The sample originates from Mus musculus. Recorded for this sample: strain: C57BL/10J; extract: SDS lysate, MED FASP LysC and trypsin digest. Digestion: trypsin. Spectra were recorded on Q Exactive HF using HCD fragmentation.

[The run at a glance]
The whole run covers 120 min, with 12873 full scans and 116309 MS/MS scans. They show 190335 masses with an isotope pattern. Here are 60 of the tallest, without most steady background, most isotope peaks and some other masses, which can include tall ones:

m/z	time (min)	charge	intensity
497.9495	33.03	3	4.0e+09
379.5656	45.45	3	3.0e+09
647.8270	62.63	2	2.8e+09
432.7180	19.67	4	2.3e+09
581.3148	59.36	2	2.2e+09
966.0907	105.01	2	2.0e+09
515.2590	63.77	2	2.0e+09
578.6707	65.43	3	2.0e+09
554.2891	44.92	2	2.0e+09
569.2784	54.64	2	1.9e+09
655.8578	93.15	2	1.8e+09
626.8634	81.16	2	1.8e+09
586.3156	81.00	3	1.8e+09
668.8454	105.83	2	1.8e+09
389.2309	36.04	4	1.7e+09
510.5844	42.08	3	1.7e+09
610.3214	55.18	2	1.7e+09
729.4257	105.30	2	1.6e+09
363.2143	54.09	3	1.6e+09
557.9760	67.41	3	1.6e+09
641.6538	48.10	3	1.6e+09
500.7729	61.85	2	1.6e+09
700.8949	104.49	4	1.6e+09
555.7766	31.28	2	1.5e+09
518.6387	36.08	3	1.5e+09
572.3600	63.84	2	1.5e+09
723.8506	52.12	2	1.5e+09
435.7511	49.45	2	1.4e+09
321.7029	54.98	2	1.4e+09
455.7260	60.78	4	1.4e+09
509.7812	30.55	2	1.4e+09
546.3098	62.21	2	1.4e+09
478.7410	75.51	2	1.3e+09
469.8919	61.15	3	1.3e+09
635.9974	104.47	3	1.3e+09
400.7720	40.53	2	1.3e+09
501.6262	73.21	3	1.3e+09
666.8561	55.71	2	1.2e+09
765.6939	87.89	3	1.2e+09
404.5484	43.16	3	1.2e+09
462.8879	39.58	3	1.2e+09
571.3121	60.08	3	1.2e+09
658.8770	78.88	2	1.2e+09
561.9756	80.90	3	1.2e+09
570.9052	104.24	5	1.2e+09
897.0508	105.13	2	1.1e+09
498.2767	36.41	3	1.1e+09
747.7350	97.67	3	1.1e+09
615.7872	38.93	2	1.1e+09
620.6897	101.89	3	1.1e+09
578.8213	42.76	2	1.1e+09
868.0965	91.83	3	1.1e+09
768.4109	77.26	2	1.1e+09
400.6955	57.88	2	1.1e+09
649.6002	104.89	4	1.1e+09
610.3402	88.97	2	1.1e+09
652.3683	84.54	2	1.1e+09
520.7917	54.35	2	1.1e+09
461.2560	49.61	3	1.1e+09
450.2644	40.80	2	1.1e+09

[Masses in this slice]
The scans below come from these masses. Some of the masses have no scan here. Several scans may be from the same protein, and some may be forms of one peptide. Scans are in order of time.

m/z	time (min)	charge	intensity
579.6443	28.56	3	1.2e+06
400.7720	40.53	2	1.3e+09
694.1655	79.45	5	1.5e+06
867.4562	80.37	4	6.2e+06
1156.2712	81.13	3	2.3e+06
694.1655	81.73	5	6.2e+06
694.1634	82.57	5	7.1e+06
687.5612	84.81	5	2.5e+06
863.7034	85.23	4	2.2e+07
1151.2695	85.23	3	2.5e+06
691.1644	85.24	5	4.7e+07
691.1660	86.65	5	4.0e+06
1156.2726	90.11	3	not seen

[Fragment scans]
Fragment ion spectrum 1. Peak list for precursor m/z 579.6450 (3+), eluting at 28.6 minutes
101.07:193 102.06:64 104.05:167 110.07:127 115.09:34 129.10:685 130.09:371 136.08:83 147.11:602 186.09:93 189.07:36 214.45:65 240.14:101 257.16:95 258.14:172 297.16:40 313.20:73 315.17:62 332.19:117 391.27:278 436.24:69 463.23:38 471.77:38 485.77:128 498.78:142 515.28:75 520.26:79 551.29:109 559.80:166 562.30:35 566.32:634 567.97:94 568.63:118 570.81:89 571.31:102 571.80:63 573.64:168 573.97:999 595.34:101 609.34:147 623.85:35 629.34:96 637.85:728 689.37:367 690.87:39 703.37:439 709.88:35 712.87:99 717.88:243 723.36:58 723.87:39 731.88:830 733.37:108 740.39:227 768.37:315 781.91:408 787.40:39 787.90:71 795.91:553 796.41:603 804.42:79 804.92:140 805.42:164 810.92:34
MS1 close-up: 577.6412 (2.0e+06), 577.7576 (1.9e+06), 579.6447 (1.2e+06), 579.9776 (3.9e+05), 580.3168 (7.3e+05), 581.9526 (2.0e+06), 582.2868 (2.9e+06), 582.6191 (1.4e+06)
Matches:
  VGRPRHQGVMVGMGQK, probability 0.90
From: Actin, cytoplasmic 2 (Actg1, P63260) (or a close relative)
Peak labels: 101.07: immonium Q, 104.05: immonium M, 110.07: immonium H, 129.10: a2, 130.09: y1-NH3, 147.11: y1, 186.09: internal QG, 189.07: internal GM, 257.16: y2-H2O, 258.14: y2-NH3, 313.20: b3, 315.17: y3-NH3, 332.19: y3, 436.24: b8-NH3^2+, 463.23: y4, 485.77: b9-NH3^2+, 520.26: y5, 551.29: b10-NH3^2+, 559.80: b10^2+, 573.64: precursor-H2O^3+, 573.97: precursor-NH3^3+, 609.34: b11^2+, 629.34: b12-NH3^2+, 637.85: b12^2+, 703.37: b13^2+, 712.87: y13^2+, 723.36: b14-NH3^2+, 731.88: b14^2+, 787.40: b15-NH3^2+, 787.90: b15-NH3^2+ isotope, 795.91: b15^2+, 796.41: b15^2+ isotope, 810.92: y15-NH3^2+

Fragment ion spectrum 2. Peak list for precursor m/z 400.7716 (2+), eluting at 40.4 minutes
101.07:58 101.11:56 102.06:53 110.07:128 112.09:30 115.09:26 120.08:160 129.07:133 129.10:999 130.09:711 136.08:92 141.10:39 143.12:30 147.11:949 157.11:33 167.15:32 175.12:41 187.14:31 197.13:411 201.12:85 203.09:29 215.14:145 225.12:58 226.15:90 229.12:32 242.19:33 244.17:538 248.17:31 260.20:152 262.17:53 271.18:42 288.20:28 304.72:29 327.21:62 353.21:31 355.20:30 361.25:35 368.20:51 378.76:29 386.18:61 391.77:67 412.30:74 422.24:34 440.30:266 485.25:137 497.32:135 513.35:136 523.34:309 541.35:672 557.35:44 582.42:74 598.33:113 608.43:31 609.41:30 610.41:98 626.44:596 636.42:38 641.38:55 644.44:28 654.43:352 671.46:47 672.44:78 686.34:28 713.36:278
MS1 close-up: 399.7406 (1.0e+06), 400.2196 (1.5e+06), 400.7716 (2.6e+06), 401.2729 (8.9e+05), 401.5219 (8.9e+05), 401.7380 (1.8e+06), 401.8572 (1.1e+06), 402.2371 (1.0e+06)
Matches:
  RGILTLK, probability 0.75
From: Actin, cytoplasmic 2 (Actg1, P63260) (or a close relative), if the peptide is right
Peak labels: 101.11: immonium K, 112.09: immonium R-NH3, 129.10: y1-H2O, 130.09: y1-NH3, 147.11: y1, 242.19: y2-H2O, 260.20: y2, 262.17: b5-H2O^2+, 271.18: b5^2+, 327.21: b3, 361.25: y3, 391.77: precursor-H2O^2+, 412.30: a4, 440.30: b4, 513.35: a5, 523.34: b5-H2O, 541.35: b5, 626.44: a6, 636.42: b6-H2O, 644.44: y6, 654.43: b6

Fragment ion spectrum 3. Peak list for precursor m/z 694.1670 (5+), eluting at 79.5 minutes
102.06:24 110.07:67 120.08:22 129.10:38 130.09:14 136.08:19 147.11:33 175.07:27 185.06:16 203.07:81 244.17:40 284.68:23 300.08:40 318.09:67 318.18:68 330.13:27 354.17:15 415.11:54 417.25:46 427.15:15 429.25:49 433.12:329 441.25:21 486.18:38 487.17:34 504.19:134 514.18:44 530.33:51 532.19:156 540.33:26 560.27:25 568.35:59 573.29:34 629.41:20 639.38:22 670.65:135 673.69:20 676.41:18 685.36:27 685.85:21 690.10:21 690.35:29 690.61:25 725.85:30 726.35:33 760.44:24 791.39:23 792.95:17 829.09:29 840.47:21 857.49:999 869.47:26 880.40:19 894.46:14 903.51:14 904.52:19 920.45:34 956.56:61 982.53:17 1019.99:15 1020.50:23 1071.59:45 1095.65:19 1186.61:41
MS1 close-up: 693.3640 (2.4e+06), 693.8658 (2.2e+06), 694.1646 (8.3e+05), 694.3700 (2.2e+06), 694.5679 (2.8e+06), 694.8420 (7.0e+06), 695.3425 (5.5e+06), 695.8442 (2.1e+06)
Matches:
  IW[+15.9949]HHTFYNELRVAPEEHPVLLTEAPLNPK, probability 0.15
  IWH[+15.9949]HTFYNELRVAPEEHPVLLTEAPLNPK, probability 0.05
  IWHH[+15.9949]TFYNELRVAPEEHPVLLTEAPLNPK, probability 0.05
  IWHHTFYNELRVAP[+15.9949]EEHPVLLTEAPLNPK, probability 0.05
Too few site-determining ions to place the modification firmly.
From: Actin, cytoplasmic 2 (Actg1, P63260) (or a close relative), if the peptide is right
Peak labels for the leading candidate: 102.06: immonium E, 110.07: immonium H, 120.08: immonium F, 129.10: y1-H2O, 130.09: y1-NH3, 136.08: immonium Y, 147.11: y1, 244.17: y2, 284.68: y5^2+, 568.35: y5, 639.38: y6, 791.39: b19^3+, 829.09: b20^3+, 869.47: y8, 1019.99: b16^2+, 1095.65: y10

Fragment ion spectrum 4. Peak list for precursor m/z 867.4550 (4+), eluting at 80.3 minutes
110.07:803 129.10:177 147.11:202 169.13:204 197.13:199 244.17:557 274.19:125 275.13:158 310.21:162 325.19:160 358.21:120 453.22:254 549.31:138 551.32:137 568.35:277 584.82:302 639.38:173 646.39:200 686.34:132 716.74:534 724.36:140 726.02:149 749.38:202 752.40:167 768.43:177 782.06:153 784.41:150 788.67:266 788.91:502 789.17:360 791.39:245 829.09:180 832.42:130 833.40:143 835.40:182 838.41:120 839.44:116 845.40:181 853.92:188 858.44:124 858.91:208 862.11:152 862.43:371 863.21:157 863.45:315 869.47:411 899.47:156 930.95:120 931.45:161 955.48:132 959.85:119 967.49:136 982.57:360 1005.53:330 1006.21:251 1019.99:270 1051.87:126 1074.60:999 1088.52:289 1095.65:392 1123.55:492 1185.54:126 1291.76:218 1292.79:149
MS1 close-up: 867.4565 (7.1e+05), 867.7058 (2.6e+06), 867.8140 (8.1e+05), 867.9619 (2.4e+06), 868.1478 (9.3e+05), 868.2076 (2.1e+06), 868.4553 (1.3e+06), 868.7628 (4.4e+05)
Matches:
  IW[+15.9949]HHTFYNELRVAPEEHPVLLTEAPLNPK, probability 0.40
  IWH[+15.9949]HTFYNELRVAPEEHPVLLTEAPLNPK, probability 0.20
  IWHHTFYNELRVAP[+15.9949]EEHPVLLTEAPLNPK, probability 0.05
Too few site-determining ions to place the modification firmly.
From: Actin, cytoplasmic 2 (Actg1, P63260) (or a close relative), if the peptide is right
Peak labels for the leading candidate: 110.07: immonium H, 129.10: y1-H2O, 147.11: y1, 169.13: internal PV-CO, 197.13: internal PV, 244.17: y2, 275.13: internal HH, 310.21: internal PVL, 325.19: internal PLN, 358.21: y3, 453.22: b3, 551.32: y5-NH3, 568.35: y5, 639.38: y6, 646.39: y12^2+, 726.02: b17^3+, 768.43: y7, 788.67: y27^4+, 788.91: y27^4+ isotope, 789.17: y27^4+ 2nd isotope, 791.39: b19^3+, 829.09: b20^3+, 838.41: b6, 863.21: precursor-NH3^4+, 869.47: y8, 955.48: b15^2+, 959.85: y25^3+, 982.57: y9, 1005.53: y26^3+, 1019.99: b16^2+, 1088.52: b17^2+, 1095.65: y10, 1291.76: y12

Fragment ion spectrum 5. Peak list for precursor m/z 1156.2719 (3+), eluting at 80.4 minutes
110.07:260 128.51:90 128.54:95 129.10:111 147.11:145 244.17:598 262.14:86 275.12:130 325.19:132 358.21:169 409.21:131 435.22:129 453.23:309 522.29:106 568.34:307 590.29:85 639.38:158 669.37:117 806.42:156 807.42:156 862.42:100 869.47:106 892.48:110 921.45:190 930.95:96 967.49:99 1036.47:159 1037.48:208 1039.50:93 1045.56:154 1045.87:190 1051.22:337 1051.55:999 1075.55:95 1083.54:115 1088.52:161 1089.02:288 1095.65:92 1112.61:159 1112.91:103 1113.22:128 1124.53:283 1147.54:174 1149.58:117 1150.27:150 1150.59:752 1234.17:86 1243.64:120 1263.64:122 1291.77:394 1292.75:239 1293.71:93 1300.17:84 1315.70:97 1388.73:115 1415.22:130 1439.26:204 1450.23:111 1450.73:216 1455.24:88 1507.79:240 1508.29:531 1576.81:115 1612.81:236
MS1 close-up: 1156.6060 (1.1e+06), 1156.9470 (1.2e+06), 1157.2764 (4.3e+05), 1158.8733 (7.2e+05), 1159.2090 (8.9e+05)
Matches:
  IW[+15.9949]HHTFYNELRVAPEEHPVLLTEAPLNPK, probability 0.25
  IWH[+15.9949]HTFYNELRVAPEEHPVLLTEAPLNPK, probability 0.15
Too few site-determining ions to place the modification firmly.
From: Actin, cytoplasmic 2 (Actg1, P63260) (or a close relative), if the peptide is right
Peak labels for the leading candidate: 110.07: immonium H, 129.10: y1-H2O, 147.11: y1, 244.17: y2, 325.19: internal PLN, 358.21: y3, 435.22: b3-H2O, 453.23: b3, 568.34: y5, 590.29: b4, 639.38: y6, 869.47: y8, 892.48: y16^2+, 1051.22: y27^3+, 1051.55: y27^3+ isotope, 1088.52: b17^2+, 1089.02: b17^2+ isotope, 1095.65: y10, 1150.27: precursor-H2O^3+, 1150.59: precursor-NH3^3+, 1291.77: y12, 1388.73: y24^2+, 1439.26: y25^2+, 1450.23: b24^2+, 1450.73: b24^2+ isotope, 1507.79: y26^2+, 1508.29: y26^2+ isotope, 1612.81: b12

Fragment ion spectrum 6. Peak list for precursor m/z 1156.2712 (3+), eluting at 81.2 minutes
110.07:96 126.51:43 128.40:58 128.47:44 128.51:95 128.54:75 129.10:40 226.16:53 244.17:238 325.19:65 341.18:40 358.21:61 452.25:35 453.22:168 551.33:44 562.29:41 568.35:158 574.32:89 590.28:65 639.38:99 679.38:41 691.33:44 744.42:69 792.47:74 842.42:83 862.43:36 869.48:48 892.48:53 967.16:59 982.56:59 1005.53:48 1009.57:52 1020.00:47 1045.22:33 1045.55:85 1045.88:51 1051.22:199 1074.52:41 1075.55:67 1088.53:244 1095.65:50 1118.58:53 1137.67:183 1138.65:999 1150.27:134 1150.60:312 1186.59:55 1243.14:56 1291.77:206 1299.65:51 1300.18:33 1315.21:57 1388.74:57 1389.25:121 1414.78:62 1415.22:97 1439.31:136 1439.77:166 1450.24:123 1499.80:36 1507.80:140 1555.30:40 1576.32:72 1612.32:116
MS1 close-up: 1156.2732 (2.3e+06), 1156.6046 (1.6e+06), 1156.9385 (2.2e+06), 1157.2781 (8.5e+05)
Matches:
  IW[+15.9949]HHTFYNELRVAPEEHPVLLTEAPLNPK, probability 0.60
  IWH[+15.9949]HTFYNELRVAPEEHPVLLTEAPLNPK, probability 0.10
Too few site-determining ions to place the modification firmly.
From: Actin, cytoplasmic 2 (Actg1, P63260) (or a close relative), if the peptide is right
Peak labels for the leading candidate: 110.07: immonium H, 129.10: y1-H2O, 226.16: y2-H2O, 244.17: y2, 325.19: internal PLN, 341.18: y3-NH3, 358.21: y3, 453.22: b3, 551.33: y5-NH3, 562.29: a4, 568.35: y5, 590.28: b4, 639.38: y6, 691.33: b5, 842.42: b13^2+, 869.48: y8, 892.48: y16^2+, 982.56: y9, 1005.53: y26^3+, 1020.00: b16^2+, 1051.22: y27^3+, 1088.53: b17^2+, 1095.65: y10, 1118.58: y28^3+, 1150.27: precursor-H2O^3+, 1150.60: precursor-NH3^3+, 1186.59: b19^2+, 1243.14: b20^2+, 1291.77: y12, 1299.65: b21^2+, 1315.21: y23^2+, 1388.74: y24^2+, 1389.25: y24^2+ isotope, 1450.24: b24^2+, 1507.80: y26^2+, 1555.30: b26^2+, 1576.32: y27^2+, 1612.32: b27^2+

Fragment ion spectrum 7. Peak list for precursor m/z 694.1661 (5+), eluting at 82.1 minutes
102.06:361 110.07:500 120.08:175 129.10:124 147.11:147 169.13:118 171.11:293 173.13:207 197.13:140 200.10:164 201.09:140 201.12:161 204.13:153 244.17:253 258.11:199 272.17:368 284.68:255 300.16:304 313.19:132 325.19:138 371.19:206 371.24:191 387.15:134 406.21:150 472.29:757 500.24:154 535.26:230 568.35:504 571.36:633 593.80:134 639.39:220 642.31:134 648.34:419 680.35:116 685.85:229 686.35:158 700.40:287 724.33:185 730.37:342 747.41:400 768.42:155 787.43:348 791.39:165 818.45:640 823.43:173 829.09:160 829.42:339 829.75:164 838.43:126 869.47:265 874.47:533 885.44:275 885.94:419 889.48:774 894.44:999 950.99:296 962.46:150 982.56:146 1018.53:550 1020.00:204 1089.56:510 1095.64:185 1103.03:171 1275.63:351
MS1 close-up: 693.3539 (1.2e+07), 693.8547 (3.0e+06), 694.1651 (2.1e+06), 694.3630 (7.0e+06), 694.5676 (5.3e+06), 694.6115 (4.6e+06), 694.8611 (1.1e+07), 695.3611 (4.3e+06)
Matches:
  IW[+15.9949]HHTFYNELRVAPEEHPVLLTEAPLNPK, probability 0.10
  IWHH[+15.9949]TFYNELRVAPEEHPVLLTEAPLNPK, probability 0.05
  IWH[+15.9949]HTFYNELRVAPEEHPVLLTEAPLNPK, probability 0.05
  IWHHTFYNELRVAP[+15.9949]EEHPVLLTEAPLNPK, probability 0.05
Too few site-determining ions to place the modification firmly.
From: Actin, cytoplasmic 2 (Actg1, P63260) (or a close relative), if the peptide is right
Peak labels for the leading candidate: 102.06: immonium E, 110.07: immonium H, 120.08: immonium F, 129.10: y1-H2O, 147.11: y1, 244.17: y2, 284.68: y5^2+, 568.35: y5, 639.39: y6, 768.42: y7, 791.39: b19^3+, 829.09: b20^3+, 829.42: b20^3+ isotope, 869.47: y8, 982.56: y9, 1020.00: b16^2+, 1095.64: y10

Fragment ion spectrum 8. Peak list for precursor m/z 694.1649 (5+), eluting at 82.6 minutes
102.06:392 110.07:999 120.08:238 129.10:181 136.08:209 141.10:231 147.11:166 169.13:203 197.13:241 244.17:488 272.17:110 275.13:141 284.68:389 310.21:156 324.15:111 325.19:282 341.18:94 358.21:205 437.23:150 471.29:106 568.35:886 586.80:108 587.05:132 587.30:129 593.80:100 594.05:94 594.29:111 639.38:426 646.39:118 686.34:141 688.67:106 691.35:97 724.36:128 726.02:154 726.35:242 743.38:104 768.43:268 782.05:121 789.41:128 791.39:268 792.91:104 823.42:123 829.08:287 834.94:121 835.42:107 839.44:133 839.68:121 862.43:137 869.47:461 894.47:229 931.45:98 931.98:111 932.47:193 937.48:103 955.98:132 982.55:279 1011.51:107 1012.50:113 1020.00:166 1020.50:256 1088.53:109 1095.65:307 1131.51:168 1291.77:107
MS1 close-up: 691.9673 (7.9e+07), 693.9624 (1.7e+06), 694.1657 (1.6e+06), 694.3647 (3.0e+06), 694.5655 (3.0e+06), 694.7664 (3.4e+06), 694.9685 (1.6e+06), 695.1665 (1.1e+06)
Matches:
  IWHH[+15.9949]TFYNELRVAPEEHPVLLTEAPLNPK, probability 0.30
  IWHHTFYNELRVAP[+15.9949]EEHPVLLTEAPLNPK, probability 0.25
  IW[+15.9949]HHTFYNELRVAPEEHPVLLTEAPLNPK, probability 0.05
Too few site-determining ions to place the modification firmly.
From: Actin, cytoplasmic 2 (Actg1, P63260) (or a close relative), if the peptide is right
Peak labels for the leading candidate: 102.06: immonium E, 110.07: immonium H, 120.08: immonium F, 129.10: y1-H2O, 136.08: immonium Y, 147.11: y1, 169.13: internal PV-CO, 197.13: internal PV, 244.17: y2, 272.17: a2, 284.68: y5^2+, 310.21: internal PVL, 324.15: internal WH, 325.19: internal PLN, 341.18: y3-NH3, 358.21: y3, 437.23: b3, 471.29: y4, 568.35: y5, 639.38: y6, 646.39: y12^2+, 726.02: b17^3+, 726.35: b17^3+ isotope, 768.43: y7, 791.39: b19^3+, 829.08: b20^3+, 869.47: y8, 982.55: y9, 1020.00: b16^2+, 1020.50: b16^2+ isotope, 1088.53: b17^2+, 1095.65: y10, 1291.77: y12

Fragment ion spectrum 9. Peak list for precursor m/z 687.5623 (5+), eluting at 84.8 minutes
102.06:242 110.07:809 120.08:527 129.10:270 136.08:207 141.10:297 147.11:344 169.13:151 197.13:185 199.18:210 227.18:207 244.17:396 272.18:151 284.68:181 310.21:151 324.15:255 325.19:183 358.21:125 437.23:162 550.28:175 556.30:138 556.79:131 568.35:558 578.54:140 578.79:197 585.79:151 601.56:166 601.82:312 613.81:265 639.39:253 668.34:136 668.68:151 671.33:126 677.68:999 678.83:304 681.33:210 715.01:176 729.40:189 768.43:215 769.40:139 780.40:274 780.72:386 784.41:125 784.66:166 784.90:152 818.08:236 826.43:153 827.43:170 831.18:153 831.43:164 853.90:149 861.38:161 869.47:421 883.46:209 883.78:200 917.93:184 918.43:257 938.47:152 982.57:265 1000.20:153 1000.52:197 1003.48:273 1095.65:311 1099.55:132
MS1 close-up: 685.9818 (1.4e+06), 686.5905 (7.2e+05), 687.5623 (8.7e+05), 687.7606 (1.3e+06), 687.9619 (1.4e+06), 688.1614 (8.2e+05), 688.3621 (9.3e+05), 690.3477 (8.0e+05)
Matches:
  IWHHTFYN[-17.0265]ELRVAPEEHPVLLTEAPLNPK, probability 0.25
From: Actin, cytoplasmic 2 (Actg1, P63260) (or a close relative), if the peptide is right
Peak labels: 102.06: immonium E, 110.07: immonium H, 120.08: immonium F, 129.10: y1-H2O, 136.08: immonium Y, 147.11: y1, 244.17: y2, 272.18: a2, 284.68: y5^2+, 310.21: internal PVL, 325.19: internal PLN, 358.21: y3, 437.23: b3, 568.35: y5, 639.39: y6, 715.01: b17^3+, 768.43: y7, 780.40: b19^3+, 818.08: b20^3+, 869.47: y8, 982.57: y9, 1003.48: b16^2+, 1095.65: y10

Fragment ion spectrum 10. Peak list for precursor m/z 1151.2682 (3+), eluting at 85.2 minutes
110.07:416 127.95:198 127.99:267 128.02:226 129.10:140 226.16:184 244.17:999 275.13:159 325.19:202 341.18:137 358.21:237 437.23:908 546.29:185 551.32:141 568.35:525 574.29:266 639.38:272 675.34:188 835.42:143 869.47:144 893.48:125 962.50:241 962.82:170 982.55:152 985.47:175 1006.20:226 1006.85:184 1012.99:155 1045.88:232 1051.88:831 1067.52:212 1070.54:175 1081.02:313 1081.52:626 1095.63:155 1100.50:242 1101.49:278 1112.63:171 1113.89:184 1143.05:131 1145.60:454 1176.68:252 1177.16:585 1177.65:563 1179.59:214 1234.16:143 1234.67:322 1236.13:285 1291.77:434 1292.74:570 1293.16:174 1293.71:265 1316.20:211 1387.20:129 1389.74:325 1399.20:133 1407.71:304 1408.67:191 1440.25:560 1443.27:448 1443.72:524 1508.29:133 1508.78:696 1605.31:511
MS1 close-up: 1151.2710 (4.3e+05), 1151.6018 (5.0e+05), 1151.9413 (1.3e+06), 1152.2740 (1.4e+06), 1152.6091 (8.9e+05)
Matches:
  IWHHTFYN[+0.9840]ELRVAPEEHPVLLTEAPLNPK, probability 0.90
From: Actin, cytoplasmic 2 (Actg1, P63260) (or a close relative)
Peak labels: 110.07: immonium H, 129.10: y1-H2O, 226.16: y2-H2O, 244.17: y2, 325.19: internal PLN, 341.18: y3-NH3, 358.21: y3, 437.23: b3, 546.29: a4, 551.32: y5-NH3, 568.35: y5, 574.29: b4, 639.38: y6, 675.34: b5, 869.47: y8, 982.55: y9, 985.47: b7, 1081.02: b17^2+, 1081.52: b17^2+ isotope, 1095.63: y10, 1100.50: b8, 1101.49: b8 isotope, 1145.60: precursor-NH3^3+, 1176.68: y11-H2O, 1234.16: y22^2+, 1234.67: y22^2+ isotope, 1291.77: y12, 1508.29: y26^2+

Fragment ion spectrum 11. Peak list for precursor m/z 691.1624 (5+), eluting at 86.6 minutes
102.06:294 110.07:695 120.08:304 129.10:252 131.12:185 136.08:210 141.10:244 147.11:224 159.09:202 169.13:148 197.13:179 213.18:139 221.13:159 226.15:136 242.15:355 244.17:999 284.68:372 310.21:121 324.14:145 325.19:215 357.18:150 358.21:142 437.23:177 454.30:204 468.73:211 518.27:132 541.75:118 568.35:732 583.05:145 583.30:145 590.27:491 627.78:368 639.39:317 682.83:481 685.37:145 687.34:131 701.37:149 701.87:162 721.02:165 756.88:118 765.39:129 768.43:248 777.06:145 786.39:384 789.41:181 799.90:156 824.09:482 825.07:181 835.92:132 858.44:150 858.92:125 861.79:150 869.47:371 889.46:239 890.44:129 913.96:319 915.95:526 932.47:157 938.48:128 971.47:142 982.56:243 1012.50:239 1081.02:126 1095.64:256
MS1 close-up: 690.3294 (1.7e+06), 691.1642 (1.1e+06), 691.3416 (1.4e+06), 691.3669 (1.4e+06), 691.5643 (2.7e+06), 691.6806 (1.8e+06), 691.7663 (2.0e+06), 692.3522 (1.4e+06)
Same neutral mass as scan 10, in a different charge state. Recurring here: that scan's b17^2+, y2, y3, y5, y6, y8, y9 and y10.
Matches:
  IWHHTFYN[+0.9840]ELRVAPEEHPVLLTEAPLNPK, probability 0.70
From: Actin, cytoplasmic 2 (Actg1, P63260) (or a close relative), if the peptide is right
Peak labels: 102.06: immonium E, 110.07: immonium H, 120.08: immonium F, 129.10: y1-H2O, 136.08: immonium Y, 147.11: y1, 159.09: immonium W, 169.13: internal PV-CO, 197.13: internal PV, 226.15: y2-H2O, 244.17: y2, 284.68: y5^2+, 310.21: internal PVL, 324.14: internal WH, 325.19: internal PLN, 358.21: y3, 437.23: b3, 541.75: b8-H2O^2+, 568.35: y5, 639.39: y6, 721.02: b17^3+, 768.43: y7, 786.39: b19^3+, 824.09: b20^3+, 861.79: b21^3+, 869.47: y8, 938.48: b23^3+, 982.56: y9, 1012.50: b16^2+, 1081.02: b17^2+, 1095.64: y10

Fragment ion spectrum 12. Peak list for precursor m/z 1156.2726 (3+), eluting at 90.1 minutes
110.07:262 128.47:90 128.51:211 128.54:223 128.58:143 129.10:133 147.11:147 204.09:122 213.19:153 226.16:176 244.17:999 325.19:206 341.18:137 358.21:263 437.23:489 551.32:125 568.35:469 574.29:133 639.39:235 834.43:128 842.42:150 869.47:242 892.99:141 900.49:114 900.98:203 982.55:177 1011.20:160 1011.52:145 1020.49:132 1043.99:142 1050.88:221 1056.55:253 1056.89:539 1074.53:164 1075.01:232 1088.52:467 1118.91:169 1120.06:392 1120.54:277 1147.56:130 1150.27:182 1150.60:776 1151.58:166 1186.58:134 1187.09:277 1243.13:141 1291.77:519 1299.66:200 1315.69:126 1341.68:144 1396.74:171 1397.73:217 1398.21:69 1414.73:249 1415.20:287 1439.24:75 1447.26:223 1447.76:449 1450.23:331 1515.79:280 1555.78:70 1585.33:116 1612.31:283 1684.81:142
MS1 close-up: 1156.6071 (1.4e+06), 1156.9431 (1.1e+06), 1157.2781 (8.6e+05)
Matches:
  IWHHTFYNELRVAPEEH[+15.9949]PVLLTEAPLNPK, probability 0.20
  IWHHTFYNELRVAP[+15.9949]EEHPVLLTEAPLNPK, probability 0.20
Too few site-determining ions to place the modification firmly.
From: Actin, cytoplasmic 2 (Actg1, P63260) (or a close relative), if the peptide is right
Peak labels for the leading candidate: 110.07: immonium H, 129.10: y1-H2O, 147.11: y1, 226.16: y2-H2O, 244.17: y2, 325.19: internal PLN, 341.18: y3-NH3, 358.21: y3, 437.23: b3, 551.32: y5-NH3, 568.35: y5, 574.29: b4, 639.39: y6, 834.43: b13^2+, 869.47: y8, 900.49: y16^2+, 900.98: y16^2+ isotope, 982.55: y9, 1056.55: y27^3+, 1088.52: b17^2+, 1150.27: precursor-H2O^3+, 1150.60: precursor-NH3^3+, 1186.58: b19^2+, 1187.09: b19^2+ isotope, 1243.13: b20^2+, 1291.77: y12, 1299.66: b21^2+, 1341.68: b22-NH3^2+, 1396.74: y24^2+, 1447.26: y25^2+, 1447.76: y25^2+ isotope, 1450.23: b24^2+, 1515.79: y26^2+, 1612.31: b27^2+

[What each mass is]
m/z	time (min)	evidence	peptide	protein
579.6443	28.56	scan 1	VGRPRHQGVMVGMGQK	Actg1 (or a close relative)
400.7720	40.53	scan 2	RGILTLK (uncertain)	Actg1 (or a close relative), if the peptide is right
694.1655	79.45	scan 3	IW[+15.9949]HHTFYNELRVAPEEHPVLLTEAPLNPK (only a guess)	Actg1 (or a close relative), if the peptide is right
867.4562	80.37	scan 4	IW[+15.9949]HHTFYNELRVAPEEHPVLLTEAPLNPK (only a guess)	Actg1 (or a close relative), if the peptide is right
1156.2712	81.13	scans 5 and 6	IW[+15.9949]HHTFYNELRVAPEEHPVLLTEAPLNPK (uncertain)	Actg1 (or a close relative), if the peptide is right
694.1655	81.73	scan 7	IW[+15.9949]HHTFYNELRVAPEEHPVLLTEAPLNPK (only a guess)	Actg1 (or a close relative), if the peptide is right
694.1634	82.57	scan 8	IWHH[+15.9949]TFYNELRVAPEEHPVLLTEAPLNPK (only a guess)	Actg1 (or a close relative), if the peptide is right
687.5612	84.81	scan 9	IWHHTFYN[-17.0265]ELRVAPEEHPVLLTEAPLNPK (only a guess)	Actg1 (or a close relative), if the peptide is right
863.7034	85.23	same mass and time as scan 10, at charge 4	IWHHTFYN[+0.9840]ELRVAPEEHPVLLTEAPLNPK	Actg1 (or a close relative)
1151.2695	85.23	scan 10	IWHHTFYN[+0.9840]ELRVAPEEHPVLLTEAPLNPK	Actg1 (or a close relative)
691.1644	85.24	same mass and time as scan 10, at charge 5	IWHHTFYN[+0.9840]ELRVAPEEHPVLLTEAPLNPK	Actg1 (or a close relative)
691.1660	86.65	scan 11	IWHHTFYN[+0.9840]ELRVAPEEHPVLLTEAPLNPK (uncertain)	Actg1 (or a close relative), if the peptide is right
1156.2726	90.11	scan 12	IWHHTFYNELRVAPEEH[+15.9949]PVLLTEAPLNPK (only a guess)	Actg1 (or a close relative), if the peptide is right

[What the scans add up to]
- Scans 1 and 10: 2 peptides of Actin, cytoplasmic 2 (Actg1, P63260). These scans cover residues 35-50 and 85-113 of its 375 residues. Each could also come from a close relative. Scans 2, 3, 4, 5, 6, 7, 8, 9, 11 and 12 may belong here too.